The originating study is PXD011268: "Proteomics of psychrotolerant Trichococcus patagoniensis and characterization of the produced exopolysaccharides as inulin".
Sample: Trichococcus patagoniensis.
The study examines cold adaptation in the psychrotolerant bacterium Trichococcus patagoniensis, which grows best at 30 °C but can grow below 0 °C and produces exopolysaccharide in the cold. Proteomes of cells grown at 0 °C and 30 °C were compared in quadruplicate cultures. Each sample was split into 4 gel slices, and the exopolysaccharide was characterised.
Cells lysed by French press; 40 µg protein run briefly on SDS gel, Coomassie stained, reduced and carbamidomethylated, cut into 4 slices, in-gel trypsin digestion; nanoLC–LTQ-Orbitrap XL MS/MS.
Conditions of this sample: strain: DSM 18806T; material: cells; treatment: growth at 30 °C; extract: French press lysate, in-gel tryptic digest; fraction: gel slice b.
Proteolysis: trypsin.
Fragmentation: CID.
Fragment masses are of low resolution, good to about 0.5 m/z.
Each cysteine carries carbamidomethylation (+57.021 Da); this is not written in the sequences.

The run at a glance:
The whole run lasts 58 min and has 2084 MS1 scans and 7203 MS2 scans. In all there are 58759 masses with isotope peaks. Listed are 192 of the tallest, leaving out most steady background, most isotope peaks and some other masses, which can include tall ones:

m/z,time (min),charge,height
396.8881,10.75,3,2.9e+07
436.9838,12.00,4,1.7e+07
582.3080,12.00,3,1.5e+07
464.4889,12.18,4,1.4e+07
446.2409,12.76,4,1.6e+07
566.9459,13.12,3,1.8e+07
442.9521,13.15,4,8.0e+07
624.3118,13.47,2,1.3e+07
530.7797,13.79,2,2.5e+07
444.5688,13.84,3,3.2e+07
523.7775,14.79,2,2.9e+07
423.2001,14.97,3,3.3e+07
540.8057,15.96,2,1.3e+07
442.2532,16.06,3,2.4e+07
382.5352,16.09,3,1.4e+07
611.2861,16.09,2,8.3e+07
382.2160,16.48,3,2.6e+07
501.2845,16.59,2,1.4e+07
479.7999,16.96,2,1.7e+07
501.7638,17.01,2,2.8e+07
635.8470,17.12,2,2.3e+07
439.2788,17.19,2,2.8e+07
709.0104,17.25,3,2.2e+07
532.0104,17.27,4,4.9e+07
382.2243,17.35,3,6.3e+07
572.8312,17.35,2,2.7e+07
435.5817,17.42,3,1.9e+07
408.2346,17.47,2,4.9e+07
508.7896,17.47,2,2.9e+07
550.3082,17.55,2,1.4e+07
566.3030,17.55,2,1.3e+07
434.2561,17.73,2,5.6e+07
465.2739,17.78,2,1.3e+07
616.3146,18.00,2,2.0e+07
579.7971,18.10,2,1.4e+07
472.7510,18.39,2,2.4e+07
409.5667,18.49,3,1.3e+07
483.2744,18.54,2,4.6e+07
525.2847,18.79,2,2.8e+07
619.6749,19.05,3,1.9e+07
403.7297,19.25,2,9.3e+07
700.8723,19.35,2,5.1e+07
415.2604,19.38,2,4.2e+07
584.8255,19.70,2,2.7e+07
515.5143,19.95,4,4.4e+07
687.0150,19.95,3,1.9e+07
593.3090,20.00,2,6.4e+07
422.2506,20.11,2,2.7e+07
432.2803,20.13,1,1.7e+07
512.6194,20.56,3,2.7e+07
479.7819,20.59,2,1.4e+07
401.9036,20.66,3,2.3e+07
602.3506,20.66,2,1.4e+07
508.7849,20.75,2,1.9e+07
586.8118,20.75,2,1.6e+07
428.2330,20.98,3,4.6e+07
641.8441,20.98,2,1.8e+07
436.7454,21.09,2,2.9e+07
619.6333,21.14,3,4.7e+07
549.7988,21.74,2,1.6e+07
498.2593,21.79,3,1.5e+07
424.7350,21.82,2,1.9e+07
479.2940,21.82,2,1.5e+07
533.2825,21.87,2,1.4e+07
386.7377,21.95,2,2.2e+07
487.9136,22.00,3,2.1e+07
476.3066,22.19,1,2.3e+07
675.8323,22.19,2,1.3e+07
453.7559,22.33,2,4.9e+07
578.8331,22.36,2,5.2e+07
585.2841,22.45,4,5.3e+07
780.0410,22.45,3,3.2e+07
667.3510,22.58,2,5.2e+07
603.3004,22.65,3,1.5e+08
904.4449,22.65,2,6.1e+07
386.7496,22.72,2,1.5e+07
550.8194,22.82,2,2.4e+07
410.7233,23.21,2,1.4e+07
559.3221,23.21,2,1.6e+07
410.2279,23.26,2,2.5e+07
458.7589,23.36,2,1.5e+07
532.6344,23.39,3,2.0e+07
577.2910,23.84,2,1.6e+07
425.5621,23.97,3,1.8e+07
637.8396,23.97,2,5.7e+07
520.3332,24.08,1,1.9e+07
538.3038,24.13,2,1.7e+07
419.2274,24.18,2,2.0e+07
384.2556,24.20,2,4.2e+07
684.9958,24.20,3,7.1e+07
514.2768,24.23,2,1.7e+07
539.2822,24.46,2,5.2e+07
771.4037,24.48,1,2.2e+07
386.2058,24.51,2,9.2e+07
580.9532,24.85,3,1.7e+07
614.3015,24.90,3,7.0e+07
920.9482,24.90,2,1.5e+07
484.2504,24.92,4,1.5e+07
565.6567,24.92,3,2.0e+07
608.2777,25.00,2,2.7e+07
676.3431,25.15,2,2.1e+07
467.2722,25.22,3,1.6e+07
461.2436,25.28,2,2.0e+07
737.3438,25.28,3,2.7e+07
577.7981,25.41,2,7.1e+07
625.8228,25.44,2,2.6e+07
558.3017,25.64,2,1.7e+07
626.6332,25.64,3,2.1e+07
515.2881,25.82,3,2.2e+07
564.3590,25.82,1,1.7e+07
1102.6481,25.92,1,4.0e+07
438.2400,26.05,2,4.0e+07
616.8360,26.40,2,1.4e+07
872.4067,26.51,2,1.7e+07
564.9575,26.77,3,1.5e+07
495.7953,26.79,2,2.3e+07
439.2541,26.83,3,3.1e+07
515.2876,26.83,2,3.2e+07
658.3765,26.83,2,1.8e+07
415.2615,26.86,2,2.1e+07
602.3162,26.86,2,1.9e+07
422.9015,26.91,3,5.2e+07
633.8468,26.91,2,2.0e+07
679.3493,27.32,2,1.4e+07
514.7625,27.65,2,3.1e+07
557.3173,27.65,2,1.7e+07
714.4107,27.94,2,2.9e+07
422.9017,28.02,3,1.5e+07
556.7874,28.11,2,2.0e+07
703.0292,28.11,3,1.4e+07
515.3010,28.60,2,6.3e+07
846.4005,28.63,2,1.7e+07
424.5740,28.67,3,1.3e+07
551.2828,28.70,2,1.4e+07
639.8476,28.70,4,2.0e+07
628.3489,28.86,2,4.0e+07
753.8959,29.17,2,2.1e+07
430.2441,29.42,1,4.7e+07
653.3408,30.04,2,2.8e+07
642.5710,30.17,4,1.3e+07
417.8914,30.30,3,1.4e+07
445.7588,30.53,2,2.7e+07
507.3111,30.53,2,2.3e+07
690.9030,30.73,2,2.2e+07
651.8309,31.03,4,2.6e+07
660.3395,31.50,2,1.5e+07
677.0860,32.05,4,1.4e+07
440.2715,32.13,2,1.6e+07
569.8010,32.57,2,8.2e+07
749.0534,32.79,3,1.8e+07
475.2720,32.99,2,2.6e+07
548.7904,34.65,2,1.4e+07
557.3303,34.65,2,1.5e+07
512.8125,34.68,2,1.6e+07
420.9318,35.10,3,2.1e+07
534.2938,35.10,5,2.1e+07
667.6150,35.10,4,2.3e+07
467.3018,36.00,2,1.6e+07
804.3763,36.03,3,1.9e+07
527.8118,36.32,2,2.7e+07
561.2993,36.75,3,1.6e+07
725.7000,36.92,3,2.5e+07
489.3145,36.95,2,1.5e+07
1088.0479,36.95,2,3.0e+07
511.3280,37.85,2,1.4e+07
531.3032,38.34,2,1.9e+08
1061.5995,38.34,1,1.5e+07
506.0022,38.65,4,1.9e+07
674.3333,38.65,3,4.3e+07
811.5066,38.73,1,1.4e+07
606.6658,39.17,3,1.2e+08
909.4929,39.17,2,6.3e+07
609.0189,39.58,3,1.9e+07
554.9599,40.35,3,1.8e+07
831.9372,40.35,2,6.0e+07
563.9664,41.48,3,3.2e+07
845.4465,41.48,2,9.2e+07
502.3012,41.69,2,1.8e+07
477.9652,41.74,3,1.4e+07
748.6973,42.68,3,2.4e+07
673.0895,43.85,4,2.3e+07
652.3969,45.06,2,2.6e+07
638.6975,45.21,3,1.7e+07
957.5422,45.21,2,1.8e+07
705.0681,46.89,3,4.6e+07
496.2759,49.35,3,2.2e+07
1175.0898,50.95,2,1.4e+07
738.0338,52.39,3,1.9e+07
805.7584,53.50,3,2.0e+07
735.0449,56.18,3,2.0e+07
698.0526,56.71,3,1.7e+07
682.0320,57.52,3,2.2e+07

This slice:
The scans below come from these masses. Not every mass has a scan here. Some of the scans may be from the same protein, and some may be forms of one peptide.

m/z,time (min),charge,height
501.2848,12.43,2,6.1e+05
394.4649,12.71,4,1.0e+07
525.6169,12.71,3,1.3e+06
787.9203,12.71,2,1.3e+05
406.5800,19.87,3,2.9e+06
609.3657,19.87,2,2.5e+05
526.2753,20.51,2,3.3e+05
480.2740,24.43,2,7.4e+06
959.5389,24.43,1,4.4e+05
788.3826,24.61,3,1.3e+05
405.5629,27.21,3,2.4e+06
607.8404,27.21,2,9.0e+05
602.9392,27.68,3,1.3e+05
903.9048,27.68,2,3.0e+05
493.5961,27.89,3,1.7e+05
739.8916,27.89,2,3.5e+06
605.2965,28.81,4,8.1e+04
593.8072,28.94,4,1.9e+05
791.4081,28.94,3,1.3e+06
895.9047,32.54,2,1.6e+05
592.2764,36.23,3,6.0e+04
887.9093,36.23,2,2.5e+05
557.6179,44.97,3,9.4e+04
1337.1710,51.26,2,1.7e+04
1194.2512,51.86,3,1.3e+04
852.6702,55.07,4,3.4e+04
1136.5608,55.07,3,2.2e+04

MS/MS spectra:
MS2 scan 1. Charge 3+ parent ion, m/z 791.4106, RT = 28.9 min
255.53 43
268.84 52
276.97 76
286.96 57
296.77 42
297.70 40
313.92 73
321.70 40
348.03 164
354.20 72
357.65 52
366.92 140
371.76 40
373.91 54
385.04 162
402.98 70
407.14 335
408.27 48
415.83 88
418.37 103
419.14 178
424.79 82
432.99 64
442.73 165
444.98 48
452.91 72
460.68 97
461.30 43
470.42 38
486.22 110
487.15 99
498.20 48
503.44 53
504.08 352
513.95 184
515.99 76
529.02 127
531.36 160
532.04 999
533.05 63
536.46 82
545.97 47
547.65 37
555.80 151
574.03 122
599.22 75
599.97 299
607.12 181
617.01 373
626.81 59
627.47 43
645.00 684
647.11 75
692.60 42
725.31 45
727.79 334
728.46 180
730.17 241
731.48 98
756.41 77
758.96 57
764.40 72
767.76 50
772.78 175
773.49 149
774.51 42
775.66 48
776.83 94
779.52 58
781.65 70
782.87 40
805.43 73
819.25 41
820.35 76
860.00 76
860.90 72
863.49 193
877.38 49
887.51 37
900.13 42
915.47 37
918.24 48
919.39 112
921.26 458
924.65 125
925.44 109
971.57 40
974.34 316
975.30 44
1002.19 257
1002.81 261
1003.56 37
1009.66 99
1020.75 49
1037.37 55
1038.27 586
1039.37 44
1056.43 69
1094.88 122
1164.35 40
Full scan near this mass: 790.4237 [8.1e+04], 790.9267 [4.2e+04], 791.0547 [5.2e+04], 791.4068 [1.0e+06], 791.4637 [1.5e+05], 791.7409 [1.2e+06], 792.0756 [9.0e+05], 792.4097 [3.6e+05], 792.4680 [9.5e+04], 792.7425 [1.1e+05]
Best candidate: LAIAYDSALPQNEVPEQTEKR (very strong)
Source protein: Peptidase T (pepT, A0A2T5ILM0)
Ions assigned: y7 (887.51), y12++ (727.79), y15++ (863.49), y16++ (921.26), y17++ (1002.81), y18++ (1038.27), y19++ (1094.88), y19+++ (730.17), b5 (532.04), b8 (805.43), b5 M+1 (533.05)

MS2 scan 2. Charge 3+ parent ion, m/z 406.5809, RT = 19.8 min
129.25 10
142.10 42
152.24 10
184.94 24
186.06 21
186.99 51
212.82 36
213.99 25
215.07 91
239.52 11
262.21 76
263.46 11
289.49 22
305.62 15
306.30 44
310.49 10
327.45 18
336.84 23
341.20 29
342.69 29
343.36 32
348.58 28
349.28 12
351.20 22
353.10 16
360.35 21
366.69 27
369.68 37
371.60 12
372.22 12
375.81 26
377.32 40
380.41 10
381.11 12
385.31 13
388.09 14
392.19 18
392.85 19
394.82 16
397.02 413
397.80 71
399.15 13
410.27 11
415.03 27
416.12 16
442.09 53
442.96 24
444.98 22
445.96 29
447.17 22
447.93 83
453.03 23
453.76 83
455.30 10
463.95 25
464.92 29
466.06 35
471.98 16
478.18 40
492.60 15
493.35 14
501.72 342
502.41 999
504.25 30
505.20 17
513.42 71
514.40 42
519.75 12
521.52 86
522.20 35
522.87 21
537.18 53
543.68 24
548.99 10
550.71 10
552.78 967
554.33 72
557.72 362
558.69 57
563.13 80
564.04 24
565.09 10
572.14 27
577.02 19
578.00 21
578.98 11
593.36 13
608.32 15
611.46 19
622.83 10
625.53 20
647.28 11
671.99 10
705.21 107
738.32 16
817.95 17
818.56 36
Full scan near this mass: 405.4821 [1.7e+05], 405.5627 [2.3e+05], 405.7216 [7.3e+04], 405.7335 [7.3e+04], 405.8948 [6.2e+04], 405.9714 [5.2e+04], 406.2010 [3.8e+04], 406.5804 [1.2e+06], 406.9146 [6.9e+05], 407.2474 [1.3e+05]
Best candidate: ITGKLPAGVYAK (very strong)
Source protein: 3-isopropylmalate dehydratase large subunit (leuC, A0A2T5IAZ2)
Ions assigned: y5 (537.18), y7 (705.21), y10++ (502.41), y11++ (552.78), b2 (215.07)

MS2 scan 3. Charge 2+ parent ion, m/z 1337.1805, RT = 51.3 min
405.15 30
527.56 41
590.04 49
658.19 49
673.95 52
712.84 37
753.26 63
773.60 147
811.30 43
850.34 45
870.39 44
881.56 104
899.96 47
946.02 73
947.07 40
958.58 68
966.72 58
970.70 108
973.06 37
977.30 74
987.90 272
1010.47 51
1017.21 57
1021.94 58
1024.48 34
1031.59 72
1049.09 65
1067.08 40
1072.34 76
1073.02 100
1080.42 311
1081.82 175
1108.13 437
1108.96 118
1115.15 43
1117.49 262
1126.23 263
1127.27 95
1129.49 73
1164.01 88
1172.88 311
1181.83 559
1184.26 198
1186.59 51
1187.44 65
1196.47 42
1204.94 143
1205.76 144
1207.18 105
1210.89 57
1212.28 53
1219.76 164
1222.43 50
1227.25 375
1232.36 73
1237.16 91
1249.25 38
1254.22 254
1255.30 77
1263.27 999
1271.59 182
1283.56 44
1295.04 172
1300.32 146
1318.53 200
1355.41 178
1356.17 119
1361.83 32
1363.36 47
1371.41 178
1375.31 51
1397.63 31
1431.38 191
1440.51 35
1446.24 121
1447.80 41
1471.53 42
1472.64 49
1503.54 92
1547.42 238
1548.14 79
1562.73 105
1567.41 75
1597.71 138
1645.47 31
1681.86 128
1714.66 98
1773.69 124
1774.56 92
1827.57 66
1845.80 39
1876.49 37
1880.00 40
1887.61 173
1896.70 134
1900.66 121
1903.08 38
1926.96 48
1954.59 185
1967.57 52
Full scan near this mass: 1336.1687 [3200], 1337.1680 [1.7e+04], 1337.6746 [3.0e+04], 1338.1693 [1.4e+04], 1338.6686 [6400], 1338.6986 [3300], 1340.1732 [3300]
Best candidate: YAALVTSANTGGVLKTPEEIFAEYE (very strong)
Source protein: Dihydroxy-acid dehydratase (ilvD, A0A2T5IPE6)
Ions assigned: y5 (658.19), y9 (1126.23), y10 (1227.25), y11 (1355.41), y15 (1681.86), y17 (1896.70), y22++ (1184.26), y23++ (1219.76), b14 (1318.53), b16 (1547.42), b18 (1773.69), b21++ (1081.82), b22++ (1117.49), b23++ (1181.83), b24++ (1263.27), y6-H2O (753.26), b13-H2O (1187.44), b23-H2O++ (1172.88), y9 M+1 (1127.27), b18 M+1 (1774.56)

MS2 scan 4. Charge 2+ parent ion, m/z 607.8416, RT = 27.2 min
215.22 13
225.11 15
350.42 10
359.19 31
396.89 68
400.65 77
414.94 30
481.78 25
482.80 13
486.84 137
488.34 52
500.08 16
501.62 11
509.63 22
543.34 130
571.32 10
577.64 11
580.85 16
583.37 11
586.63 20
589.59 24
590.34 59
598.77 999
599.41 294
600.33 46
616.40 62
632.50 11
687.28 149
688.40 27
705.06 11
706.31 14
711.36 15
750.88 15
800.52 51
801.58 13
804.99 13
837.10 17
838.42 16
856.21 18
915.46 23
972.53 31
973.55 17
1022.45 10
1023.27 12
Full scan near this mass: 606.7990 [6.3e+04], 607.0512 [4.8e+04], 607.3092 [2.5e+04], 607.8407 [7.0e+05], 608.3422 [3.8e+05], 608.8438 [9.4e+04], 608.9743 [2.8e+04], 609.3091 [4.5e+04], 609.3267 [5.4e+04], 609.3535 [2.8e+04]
Best candidate: ELGDIAKEAIR (very strong)
Source protein: Dihydroxy-acid dehydratase (ilvD, A0A2T5IPE6)
Ions assigned: y3 (359.19), y4 (488.34), y5 (616.40), y6 (687.28), y7 (800.52), y7++ (400.65), y8 (915.46), y9 (972.53), y9++ (486.84), y10++ (543.34), b4 (414.94), p-H2O++ (598.77), y6 M+1 (688.40), y7 M+1 (801.58), y9 M+1 (973.55)

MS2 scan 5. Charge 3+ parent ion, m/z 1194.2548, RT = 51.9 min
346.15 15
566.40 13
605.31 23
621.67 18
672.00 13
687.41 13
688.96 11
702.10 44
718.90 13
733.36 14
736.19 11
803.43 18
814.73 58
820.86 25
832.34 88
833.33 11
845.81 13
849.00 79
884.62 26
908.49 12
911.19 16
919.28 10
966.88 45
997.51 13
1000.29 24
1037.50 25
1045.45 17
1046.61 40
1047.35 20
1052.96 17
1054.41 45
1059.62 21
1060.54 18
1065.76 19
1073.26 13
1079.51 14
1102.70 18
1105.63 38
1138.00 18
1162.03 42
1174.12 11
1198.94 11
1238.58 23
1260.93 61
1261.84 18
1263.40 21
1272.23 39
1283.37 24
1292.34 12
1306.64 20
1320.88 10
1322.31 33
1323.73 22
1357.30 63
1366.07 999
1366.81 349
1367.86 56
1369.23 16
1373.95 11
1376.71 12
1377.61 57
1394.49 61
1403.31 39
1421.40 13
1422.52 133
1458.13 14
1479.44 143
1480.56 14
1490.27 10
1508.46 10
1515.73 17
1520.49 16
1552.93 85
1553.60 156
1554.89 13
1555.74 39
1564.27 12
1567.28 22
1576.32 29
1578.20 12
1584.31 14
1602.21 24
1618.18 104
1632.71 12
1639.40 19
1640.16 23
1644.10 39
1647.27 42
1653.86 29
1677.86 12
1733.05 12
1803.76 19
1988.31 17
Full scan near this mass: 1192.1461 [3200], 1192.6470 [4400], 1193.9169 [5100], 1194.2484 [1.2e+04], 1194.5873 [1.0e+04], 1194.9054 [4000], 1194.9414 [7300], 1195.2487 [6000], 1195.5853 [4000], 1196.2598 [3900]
Best candidate: NCAEFNIPLMDIGTANQGIVHMVGPELGATQPGK with an M+1 precursor (strong); else NCAEFN[+0.9840]IPLMDIGTANQGIVHMVGPELGATQPGK (very weak)
Source protein: 3-isopropylmalate dehydratase large subunit (leuC, A0A2T5IAZ2)
Ions assigned under the best match: y11 (1054.41), y19++ (966.88), y25++ (1260.93), y27++ (1366.07), y28++ (1422.52), y29++ (1479.44), y30++ (1553.60), y31++ (1618.18), b7 (849.00), b23++ (1263.40), b31++ (1640.16), y14-H2O (1403.31), y32-H2O++ (1644.10)

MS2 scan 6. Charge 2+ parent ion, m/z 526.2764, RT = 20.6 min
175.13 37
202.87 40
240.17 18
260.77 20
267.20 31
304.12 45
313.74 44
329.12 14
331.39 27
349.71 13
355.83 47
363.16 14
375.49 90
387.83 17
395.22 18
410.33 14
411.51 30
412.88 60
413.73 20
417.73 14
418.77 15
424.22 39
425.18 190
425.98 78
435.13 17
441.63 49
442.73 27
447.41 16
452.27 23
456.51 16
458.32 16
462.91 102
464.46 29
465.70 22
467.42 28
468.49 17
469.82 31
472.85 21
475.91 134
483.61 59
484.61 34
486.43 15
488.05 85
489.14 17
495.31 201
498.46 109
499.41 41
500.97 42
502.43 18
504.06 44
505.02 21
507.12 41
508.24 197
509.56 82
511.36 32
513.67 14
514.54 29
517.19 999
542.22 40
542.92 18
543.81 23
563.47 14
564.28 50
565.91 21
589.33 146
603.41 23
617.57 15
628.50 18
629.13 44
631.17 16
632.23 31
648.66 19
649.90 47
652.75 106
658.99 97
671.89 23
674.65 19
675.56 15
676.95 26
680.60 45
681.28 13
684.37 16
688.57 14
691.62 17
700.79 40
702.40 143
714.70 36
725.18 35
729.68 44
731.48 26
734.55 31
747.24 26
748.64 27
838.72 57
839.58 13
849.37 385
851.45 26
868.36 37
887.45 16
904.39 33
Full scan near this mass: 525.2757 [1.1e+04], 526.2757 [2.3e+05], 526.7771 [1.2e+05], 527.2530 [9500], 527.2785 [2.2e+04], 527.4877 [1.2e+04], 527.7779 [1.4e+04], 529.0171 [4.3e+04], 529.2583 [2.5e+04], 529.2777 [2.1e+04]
Best candidate: TTM[+15.9949]LTLAER (very strong)
Source protein: Peptidase T (pepT, A0A2T5ILM0)
Ions assigned: y2 (304.12), y5 (589.33), y6 (702.40), y7 (849.37), y7++ (425.18), y8++ (475.91), b5 (564.28), p-H2O++ (517.19)

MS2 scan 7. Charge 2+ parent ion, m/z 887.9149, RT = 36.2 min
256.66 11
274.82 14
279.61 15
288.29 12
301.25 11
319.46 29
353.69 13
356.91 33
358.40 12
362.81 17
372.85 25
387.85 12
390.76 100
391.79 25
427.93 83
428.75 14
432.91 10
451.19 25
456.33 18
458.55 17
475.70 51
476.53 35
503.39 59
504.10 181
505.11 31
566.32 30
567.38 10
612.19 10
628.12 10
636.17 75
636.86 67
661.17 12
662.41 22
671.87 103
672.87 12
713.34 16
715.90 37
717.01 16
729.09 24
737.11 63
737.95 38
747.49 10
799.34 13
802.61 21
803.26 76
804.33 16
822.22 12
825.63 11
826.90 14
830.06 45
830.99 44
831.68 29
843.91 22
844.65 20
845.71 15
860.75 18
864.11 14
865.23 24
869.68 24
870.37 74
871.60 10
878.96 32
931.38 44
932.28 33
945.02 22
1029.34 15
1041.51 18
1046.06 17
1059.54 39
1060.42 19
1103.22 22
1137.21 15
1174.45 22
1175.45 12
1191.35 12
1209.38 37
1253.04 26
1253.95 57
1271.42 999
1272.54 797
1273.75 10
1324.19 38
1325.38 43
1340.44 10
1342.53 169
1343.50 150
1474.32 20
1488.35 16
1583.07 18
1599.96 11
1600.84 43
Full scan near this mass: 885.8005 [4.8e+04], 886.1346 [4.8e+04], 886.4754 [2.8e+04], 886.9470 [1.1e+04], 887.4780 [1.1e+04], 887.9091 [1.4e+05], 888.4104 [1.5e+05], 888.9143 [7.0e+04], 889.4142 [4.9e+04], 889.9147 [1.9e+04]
Best candidate: IGMMAPDQTTYDYLR (very strong)
Source protein: 3-isopropylmalate dehydratase large subunit (leuC, A0A2T5IAZ2)
Ions assigned: y3 (451.19), y4 (566.32), y5 (729.09), y7 (931.38), y8 (1059.54), y9 (1174.45), y10 (1271.42), y10++ (636.17), y11 (1342.53), y11++ (671.87), b5 (504.10), b11 (1209.38), y11-NH3 (1325.38), p-H2O++ (878.96), b5 M+1 (505.11), y4 M+1 (567.38), y7 M+1 (932.28), y8 M+1 (1060.42), y9 M+1 (1175.45), y10 M+1 (1272.54), y11 M+1 (1343.50)

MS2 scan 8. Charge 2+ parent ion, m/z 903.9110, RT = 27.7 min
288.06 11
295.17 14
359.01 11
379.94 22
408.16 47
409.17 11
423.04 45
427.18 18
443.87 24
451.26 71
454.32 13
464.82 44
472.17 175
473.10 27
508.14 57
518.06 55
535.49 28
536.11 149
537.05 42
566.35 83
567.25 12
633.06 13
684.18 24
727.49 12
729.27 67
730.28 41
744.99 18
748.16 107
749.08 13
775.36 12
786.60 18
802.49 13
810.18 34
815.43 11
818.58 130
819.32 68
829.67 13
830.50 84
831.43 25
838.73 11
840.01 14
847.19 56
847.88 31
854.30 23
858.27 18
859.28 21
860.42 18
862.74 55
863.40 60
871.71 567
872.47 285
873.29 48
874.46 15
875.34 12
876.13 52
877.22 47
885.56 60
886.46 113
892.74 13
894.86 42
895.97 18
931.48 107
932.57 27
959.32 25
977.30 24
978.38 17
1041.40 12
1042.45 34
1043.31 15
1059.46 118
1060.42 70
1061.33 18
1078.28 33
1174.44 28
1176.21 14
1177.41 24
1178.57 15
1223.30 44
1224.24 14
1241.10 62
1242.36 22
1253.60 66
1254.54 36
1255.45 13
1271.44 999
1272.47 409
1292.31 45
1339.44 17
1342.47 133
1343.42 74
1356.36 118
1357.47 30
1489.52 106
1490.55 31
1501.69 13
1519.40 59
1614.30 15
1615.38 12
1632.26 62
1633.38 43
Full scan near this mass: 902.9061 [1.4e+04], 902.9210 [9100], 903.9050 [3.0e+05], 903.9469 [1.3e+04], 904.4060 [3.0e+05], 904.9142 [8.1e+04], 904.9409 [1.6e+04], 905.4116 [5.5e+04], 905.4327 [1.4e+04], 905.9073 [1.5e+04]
Against scan 7, this peptide measures about 31.99 Da heavier. The peaks in common include that scan's y3, y4, y5, y7, y8, y9, y10 and y11. Shifted by that mass: scan 7's b5 to 536.11.
Best candidate: IGM[+15.9949]M[+15.9949]APDQTTYDYLR (very strong)
Source protein: 3-isopropylmalate dehydratase large subunit (leuC, A0A2T5IAZ2)
Ions assigned: y3 (451.26), y4 (566.35), y5 (729.27), y6 (830.50), y7 (931.48), y8 (1059.46), y9 (1174.44), y10 (1271.44), y11 (1342.47), y12 (1489.52), y13++ (818.58), b5 (536.11), b7 (748.16), b8 (876.13), b9 (977.30), b10 (1078.28), b12 (1356.36), b13 (1519.40), y8-NH3 (1042.45), y10-H2O (1253.60), b5-H2O (518.06), b8-NH3 (859.28), b9-H2O (959.32), b11-H2O (1223.30), a5 (508.14), p-H2O++ (894.86), b5 M+1 (537.05), y4 M+1 (567.25), b7 M+1 (749.08), y6 M+1 (831.43), y7 M+1 (932.57), b9 M+1 (978.38), y8-NH3 M+1 (1043.31), b11-H2O M+1 (1224.24), y10 M+1 (1272.47), y11 M+1 (1343.42), b12 M+1 (1357.47), y12 M+1 (1490.55)

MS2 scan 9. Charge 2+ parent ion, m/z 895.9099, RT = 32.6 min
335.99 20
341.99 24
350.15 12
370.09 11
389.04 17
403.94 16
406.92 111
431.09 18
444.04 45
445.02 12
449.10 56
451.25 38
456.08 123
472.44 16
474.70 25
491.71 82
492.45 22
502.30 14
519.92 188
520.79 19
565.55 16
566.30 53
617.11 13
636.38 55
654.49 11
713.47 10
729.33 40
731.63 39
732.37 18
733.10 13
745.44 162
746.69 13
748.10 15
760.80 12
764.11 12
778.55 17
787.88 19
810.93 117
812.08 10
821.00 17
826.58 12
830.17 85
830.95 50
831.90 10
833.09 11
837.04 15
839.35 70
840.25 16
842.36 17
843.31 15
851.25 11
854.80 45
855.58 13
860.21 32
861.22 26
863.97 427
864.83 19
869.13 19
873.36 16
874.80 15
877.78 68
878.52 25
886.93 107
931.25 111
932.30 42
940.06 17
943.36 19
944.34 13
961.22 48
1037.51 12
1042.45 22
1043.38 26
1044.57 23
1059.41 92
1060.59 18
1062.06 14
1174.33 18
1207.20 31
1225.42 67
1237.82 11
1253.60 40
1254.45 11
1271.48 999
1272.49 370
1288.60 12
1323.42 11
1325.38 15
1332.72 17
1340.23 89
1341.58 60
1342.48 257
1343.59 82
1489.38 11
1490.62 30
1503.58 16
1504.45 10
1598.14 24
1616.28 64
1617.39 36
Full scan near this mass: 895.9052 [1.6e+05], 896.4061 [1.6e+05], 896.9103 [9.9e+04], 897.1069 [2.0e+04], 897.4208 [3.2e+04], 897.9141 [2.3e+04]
Relative to scan 8, the neutral mass is about 16.00 Da lighter. The peaks in common include scan 8's y3, y4, y5, y6, y7, y8, y10 and y11. Moved by the same mass, divided by the ion's charge: that scan's b5 to 519.92, b8 to 860.21, b9 to 961.22, b12 to 1340.23, y13++ to 810.93.
Best candidate: IGMM[+15.9949]APDQTTYDYLR (strong); else IGM[+15.9949]MAPDQTTYDYLR (very weak)
Source protein: 3-isopropylmalate dehydratase large subunit (leuC, A0A2T5IAZ2)
Ions assigned under the best match: y3 (451.25), y4 (566.30), y5 (729.33), y6 (830.17), y7 (931.25), y8 (1059.41), y10 (1271.48), y10++ (636.38), y11 (1342.48), y12++ (745.44), y13++ (810.93), y14++ (839.35), b4 (449.10), b5 (519.92), b8 (860.21), b9 (961.22), b11 (1225.42), b12 (1340.23), y8-NH3 (1042.45), y10-H2O (1253.60), b11-H2O (1207.20), p-H2O++ (886.93), b5 M+1 (520.79), y7 M+1 (932.30), y8 M+1 (1060.59), y10 M+1 (1272.49), y11 M+1 (1343.59)

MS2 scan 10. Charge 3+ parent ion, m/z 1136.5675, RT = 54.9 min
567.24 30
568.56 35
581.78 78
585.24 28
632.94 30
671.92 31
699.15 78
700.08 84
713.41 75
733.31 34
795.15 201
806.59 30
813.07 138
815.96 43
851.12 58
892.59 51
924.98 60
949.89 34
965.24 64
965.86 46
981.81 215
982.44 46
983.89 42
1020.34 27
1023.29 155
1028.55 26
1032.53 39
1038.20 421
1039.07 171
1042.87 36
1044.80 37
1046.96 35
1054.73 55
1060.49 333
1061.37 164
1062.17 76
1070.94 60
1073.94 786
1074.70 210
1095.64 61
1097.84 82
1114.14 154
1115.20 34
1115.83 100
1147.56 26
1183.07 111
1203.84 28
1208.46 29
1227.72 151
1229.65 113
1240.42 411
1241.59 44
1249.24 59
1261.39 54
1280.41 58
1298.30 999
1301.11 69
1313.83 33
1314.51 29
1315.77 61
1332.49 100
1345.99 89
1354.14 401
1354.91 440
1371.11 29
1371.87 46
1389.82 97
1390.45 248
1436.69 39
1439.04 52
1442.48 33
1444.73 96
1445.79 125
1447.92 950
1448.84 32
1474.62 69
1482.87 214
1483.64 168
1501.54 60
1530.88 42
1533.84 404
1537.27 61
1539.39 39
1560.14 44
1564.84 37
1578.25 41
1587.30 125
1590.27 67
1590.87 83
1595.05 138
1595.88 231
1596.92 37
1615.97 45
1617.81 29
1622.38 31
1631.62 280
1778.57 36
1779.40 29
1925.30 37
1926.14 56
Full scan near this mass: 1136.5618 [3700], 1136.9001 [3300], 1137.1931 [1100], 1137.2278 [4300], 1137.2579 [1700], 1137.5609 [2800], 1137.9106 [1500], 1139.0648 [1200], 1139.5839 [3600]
Best candidate: DIITADAIDDAFALDM[+15.9949]AM[+15.9949]GGSTNTVLHTLALAK (very strong)
Source protein: Dihydroxy-acid dehydratase (ilvD, A0A2T5IPE6)
Ions assigned: y17++ (851.12), y19++ (981.81), y20++ (1038.20), y21++ (1073.94), y22++ (1147.56), y23++ (1183.07), y24++ (1240.42), y25++ (1298.30), y26++ (1354.91), y27++ (1390.45), y28++ (1447.92), y30++ (1533.84), y31++ (1590.27), y31+++ (1060.49), b7 (700.08), b8 (813.07), b12 (1261.39), b13 (1332.49), b14 (1445.79), b17 (1778.57), b20++ (1020.34), b31++ (1595.88), b32++ (1631.62), b8-H2O (795.15), b13-H2O (1314.51), b22++ or b11 (1114.14), y26-NH3++ or y26-H2O++ (1345.99), y15 or y29++ (1482.87), b17 M+1 (1779.40)

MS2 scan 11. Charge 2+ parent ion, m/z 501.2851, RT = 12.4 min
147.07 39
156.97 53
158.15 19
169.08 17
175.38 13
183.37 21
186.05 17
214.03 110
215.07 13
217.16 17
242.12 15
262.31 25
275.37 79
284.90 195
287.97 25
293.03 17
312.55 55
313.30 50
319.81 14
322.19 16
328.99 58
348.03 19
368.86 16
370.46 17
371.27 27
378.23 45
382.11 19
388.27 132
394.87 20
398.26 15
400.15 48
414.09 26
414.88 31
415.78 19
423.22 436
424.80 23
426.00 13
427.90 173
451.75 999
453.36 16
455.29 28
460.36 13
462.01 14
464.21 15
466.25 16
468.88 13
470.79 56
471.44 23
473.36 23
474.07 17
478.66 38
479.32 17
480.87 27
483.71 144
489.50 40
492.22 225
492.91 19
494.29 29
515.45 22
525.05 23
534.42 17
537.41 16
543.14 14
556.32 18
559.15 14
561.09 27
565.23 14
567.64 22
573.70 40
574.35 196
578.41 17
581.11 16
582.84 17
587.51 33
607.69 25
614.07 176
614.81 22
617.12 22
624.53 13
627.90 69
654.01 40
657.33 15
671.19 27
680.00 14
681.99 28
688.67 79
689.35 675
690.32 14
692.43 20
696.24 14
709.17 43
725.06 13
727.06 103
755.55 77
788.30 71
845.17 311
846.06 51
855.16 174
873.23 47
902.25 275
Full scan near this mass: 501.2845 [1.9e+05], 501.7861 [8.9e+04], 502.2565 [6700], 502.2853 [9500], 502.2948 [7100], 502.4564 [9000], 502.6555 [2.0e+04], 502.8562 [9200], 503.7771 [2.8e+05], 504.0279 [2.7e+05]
Best candidate: VGGVDADIKK (very strong)
Source protein: Dihydroxy-acid dehydratase (ilvD, A0A2T5IPE6)
Ions assigned: y1 (147.07), y3 (388.27), y5 (574.35), y6 (689.35), y7 (788.30), y8 (845.17), y8++ (423.22), y9 (902.25), y9++ (451.75), b2 (156.97), b3 (214.03), b5 (427.90), b7 (614.07), b8 (727.06), b9 (855.16), y6-H2O (671.19), b8-H2O (709.17), a4 (284.90), p-H2O++ (492.22), y6 M+1 (690.32), y8 M+1 (846.06)

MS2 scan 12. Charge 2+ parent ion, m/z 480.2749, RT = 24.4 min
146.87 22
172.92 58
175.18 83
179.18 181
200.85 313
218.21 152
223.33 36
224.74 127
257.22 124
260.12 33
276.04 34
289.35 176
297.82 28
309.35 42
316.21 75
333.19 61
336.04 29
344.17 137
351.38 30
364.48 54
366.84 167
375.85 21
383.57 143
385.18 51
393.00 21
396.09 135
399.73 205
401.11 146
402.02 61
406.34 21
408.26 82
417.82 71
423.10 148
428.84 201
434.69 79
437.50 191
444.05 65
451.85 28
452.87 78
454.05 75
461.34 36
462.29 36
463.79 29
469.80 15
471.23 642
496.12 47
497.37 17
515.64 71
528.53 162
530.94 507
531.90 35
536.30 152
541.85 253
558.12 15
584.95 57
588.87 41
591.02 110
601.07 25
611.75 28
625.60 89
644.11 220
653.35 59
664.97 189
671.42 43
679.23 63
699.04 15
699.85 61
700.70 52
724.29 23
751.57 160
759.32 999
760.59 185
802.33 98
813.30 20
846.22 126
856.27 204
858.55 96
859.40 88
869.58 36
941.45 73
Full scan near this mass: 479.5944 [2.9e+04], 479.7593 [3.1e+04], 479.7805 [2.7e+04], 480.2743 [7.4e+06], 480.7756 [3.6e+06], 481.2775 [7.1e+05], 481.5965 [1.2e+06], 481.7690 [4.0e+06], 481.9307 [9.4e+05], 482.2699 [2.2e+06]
Best candidate: LSDLIEAAK (very strong)
Source protein: 3-isopropylmalate dehydratase large subunit (leuC, A0A2T5IAZ2)
Ions assigned: y1 (146.87), y5 (530.94), y6 (644.11), y7 (759.32), y8 (846.22), b2 (200.85), b4 (428.84), b8 (813.30), b3-H2O (297.82), a2 (172.92), p-H2O++ (471.23), y5 M+1 (531.90)

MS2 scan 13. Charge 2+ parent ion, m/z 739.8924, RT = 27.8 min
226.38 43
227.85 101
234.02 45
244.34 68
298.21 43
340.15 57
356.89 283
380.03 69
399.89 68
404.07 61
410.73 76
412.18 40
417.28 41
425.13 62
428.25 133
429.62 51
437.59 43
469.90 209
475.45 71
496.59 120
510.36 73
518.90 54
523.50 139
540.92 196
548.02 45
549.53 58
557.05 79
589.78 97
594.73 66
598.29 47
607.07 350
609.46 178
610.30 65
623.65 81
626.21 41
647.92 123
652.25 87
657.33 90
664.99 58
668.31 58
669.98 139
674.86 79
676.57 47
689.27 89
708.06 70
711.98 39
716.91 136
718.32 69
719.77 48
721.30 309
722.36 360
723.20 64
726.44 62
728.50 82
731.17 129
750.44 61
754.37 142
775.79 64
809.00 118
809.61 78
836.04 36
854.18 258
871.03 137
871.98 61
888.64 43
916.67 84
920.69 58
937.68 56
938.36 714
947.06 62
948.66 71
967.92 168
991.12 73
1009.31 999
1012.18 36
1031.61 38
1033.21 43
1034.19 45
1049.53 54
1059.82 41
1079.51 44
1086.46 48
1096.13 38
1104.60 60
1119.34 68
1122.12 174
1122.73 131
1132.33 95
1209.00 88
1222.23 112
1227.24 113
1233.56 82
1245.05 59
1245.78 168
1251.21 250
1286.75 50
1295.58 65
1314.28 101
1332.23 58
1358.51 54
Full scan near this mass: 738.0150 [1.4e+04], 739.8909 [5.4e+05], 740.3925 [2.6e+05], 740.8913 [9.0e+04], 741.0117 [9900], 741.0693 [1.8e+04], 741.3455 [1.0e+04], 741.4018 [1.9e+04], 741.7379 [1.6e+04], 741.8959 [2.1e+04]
Best candidate: INEIAETTPYLSK (very strong)
Source protein: Dihydroxy-acid dehydratase (ilvD, A0A2T5IPE6)
Ions assigned: y2 (234.02), y5 (607.07), y6 (708.06), y7 (809.00), y8 (938.36), y9 (1009.31), y10 (1122.12), y11 (1251.21), b2 (227.85), b3 (356.89), b4 (469.90), b5 (540.92), b6 (669.98), b10 (1132.33), b12 (1332.23), y9-H2O (991.12), b8-H2O (854.18), b11-H2O (1227.24), b12-H2O (1314.28)

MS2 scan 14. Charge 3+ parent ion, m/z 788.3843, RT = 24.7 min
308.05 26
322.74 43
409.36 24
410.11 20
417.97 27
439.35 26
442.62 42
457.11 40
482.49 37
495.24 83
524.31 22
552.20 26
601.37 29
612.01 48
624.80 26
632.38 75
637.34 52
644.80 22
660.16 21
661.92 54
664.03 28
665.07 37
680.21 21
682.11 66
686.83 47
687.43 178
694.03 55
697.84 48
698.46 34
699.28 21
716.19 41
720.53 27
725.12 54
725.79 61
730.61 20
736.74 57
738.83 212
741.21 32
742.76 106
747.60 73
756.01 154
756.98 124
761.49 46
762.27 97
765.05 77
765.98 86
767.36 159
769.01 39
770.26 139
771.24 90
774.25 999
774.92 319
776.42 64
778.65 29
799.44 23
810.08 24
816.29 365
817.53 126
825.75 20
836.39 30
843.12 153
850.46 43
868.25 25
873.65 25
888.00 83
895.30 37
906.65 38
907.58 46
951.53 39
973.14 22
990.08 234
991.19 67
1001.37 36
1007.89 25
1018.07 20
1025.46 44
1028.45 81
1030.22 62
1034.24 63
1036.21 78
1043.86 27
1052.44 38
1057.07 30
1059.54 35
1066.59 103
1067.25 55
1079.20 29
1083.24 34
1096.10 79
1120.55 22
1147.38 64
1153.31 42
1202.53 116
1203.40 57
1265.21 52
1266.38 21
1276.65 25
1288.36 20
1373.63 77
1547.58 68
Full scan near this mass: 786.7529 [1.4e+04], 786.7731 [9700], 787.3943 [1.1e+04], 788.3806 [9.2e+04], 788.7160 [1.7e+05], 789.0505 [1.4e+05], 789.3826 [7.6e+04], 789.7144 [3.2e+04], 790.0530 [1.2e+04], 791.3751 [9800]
Best candidate: YEGPKGGPGM[+15.9949]PEM[+15.9949]LAPTSSIVGR (very strong)
Source protein: Dihydroxy-acid dehydratase (ilvD, A0A2T5IPE6)
Ions assigned: y8 (816.29), y11 (1147.38), y13 (1373.63), y13++ (687.43), b9 (843.12), b10 (990.08), b13++ (682.11), b14++ (738.83), b15 (1547.58), b15++ (774.25), b21++ (1066.59), b15-NH3++ (765.98), b10 M+1 (991.19)

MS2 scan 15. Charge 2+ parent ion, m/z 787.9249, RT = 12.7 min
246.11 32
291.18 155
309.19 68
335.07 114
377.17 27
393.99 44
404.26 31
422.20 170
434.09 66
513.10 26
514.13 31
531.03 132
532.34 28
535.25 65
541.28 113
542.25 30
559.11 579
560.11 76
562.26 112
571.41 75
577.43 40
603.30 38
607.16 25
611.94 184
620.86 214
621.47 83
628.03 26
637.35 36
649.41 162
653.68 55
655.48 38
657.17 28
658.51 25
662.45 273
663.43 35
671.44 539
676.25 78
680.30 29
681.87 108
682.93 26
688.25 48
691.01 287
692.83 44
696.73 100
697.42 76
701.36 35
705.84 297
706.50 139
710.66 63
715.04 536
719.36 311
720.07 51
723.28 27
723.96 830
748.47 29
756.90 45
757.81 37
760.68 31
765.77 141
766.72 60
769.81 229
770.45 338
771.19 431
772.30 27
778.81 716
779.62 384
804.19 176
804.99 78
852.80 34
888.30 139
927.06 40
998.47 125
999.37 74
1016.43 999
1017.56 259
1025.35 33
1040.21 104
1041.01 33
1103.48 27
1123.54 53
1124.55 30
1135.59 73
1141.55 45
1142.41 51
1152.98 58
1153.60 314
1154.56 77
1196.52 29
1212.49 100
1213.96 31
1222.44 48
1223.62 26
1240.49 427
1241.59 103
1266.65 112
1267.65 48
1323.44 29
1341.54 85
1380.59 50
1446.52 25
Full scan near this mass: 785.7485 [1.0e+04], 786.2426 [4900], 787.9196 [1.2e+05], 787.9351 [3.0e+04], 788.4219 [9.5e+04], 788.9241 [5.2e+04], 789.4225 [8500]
Best candidate: HGNLHPDRITVTSK (very strong)
Source protein: Dihydroxy-acid dehydratase (ilvD, A0A2T5IPE6)
Ions assigned: y3 (335.07), y4 (434.09), y5 (535.25), y9 (1016.43), y10 (1153.60), y11 (1266.65), y12 (1380.59), y12++ (691.01), y13++ (719.36), b4 (422.20), b5 (559.11), b7 (771.19), b10 (1141.55), b11 (1240.49), b11++ (620.86), b12 (1341.54), b12++ (671.44), b13++ (715.04), y9-H2O (998.47), y12-H2O++ (681.87), b11-H2O (1222.44), a11 (1212.49), p-H2O++ (778.81), b5 M+1 (560.11), b7 M+1 (772.30), y9 M+1 (1017.56), y10 M+1 (1154.56), b11 M+1 (1241.59), y11 M+1 (1267.65)

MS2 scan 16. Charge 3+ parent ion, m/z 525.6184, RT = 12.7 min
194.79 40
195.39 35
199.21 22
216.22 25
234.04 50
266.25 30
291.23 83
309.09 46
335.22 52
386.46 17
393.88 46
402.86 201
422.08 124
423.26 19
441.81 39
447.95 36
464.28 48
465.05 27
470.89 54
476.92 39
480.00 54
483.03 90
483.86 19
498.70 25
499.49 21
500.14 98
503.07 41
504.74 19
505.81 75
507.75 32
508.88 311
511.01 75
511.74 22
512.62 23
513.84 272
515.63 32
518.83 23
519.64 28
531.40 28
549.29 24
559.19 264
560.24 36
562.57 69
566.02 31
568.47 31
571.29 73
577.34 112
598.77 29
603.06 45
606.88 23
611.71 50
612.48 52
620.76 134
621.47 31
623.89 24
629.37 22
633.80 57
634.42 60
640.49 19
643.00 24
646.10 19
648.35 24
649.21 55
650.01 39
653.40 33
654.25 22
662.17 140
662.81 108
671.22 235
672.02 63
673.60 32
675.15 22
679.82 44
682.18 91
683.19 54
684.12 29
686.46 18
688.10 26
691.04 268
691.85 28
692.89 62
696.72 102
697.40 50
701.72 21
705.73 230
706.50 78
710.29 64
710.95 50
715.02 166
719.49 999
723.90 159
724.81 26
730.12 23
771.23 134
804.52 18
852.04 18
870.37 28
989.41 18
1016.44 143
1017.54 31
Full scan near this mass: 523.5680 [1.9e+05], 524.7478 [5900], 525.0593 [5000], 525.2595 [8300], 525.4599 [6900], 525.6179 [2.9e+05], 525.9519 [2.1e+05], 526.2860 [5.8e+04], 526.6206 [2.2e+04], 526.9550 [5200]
Same neutral mass as scan 15, in a different charge state and at about the same time. Shared peaks include that scan's b7, b11++, b12++, b13++, y3, y9, y12++ and y13++.
Best candidate: HGNLHPDRITVTSK (very strong)
Source protein: Dihydroxy-acid dehydratase (ilvD, A0A2T5IPE6)
Ions assigned: y2 (234.04), y3 (335.22), y6 (648.35), y7++ (402.86), y9 (1016.44), y9++ (508.88), y10++ (577.34), y12++ (691.04), y13++ (719.49), b3 (309.09), b4 (422.08), b5 (559.19), b7 (771.23), b11++ (620.76), b12++ (671.22), b13++ (715.02), b12-H2O++ (662.17), b13-H2O++ (705.73), y9-NH3++ or y9-H2O++ (500.14), b4 M+1 (423.26), b5 M+1 (560.24), y9 M+1 (1017.54)

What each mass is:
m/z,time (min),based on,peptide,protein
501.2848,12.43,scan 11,VGGVDADIKK,ilvD
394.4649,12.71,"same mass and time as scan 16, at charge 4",HGNLHPDRITVTSK,ilvD
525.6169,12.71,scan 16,HGNLHPDRITVTSK,ilvD
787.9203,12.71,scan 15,HGNLHPDRITVTSK,ilvD
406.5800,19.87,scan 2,ITGKLPAGVYAK,leuC
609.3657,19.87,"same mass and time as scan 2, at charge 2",ITGKLPAGVYAK,leuC
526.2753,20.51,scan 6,TTM[+15.9949]LTLAER,pepT
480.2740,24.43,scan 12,LSDLIEAAK,leuC
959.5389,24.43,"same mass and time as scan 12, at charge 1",LSDLIEAAK,leuC
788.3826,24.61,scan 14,YEGPKGGPGM[+15.9949]PEM[+15.9949]LAPTSSIVGR,ilvD
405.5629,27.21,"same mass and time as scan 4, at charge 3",ELGDIAKEAIR,ilvD
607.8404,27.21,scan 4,ELGDIAKEAIR,ilvD
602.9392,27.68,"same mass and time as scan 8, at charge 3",IGM[+15.9949]M[+15.9949]APDQTTYDYLR,leuC
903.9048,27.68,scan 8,IGM[+15.9949]M[+15.9949]APDQTTYDYLR,leuC
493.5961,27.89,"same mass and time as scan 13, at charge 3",INEIAETTPYLSK,ilvD
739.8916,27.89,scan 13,INEIAETTPYLSK,ilvD
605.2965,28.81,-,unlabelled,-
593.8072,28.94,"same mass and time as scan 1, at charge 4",LAIAYDSALPQNEVPEQTEKR,pepT
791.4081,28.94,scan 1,LAIAYDSALPQNEVPEQTEKR,pepT
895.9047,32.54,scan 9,IGMM[+15.9949]APDQTTYDYLR (site uncertain),leuC
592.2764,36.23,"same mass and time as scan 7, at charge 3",IGMMAPDQTTYDYLR,leuC
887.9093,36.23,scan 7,IGMMAPDQTTYDYLR,leuC
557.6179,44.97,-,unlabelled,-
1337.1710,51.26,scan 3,YAALVTSANTGGVLKTPEEIFAEYE,ilvD
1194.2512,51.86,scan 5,NCAEFNIPLMDIGTANQGIVHMVGPELGATQPGK with an M+1 precursor,leuC
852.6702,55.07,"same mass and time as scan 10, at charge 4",DIITADAIDDAFALDM[+15.9949]AM[+15.9949]GGSTNTVLHTLALAK,ilvD
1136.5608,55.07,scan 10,DIITADAIDDAFALDM[+15.9949]AM[+15.9949]GGSTNTVLHTLALAK,ilvD

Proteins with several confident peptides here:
- Scans 1 and 6: 2 peptides of Peptidase T (pepT, A0A2T5ILM0). These scans cover residues 241-261 and 296-304 of its 413 residues.
- Scans 2, 5, 7, 8, 9 and 12: 4 peptides of 3-isopropylmalate dehydratase large subunit (leuC, A0A2T5IAZ2). These scans cover residues 88-121, 169-180, 229-243 and 342-350 of its 462 residues.
- Scans 3, 4, 10, 11, 13, 14, 15 and 16: 7 peptides of Dihydroxy-acid dehydratase (ilvD, A0A2T5IPE6). These scans cover residues 54-64, 250-282, 293-305, 333-346, 392-401, 434-456 and 541-565 of its 565 residues.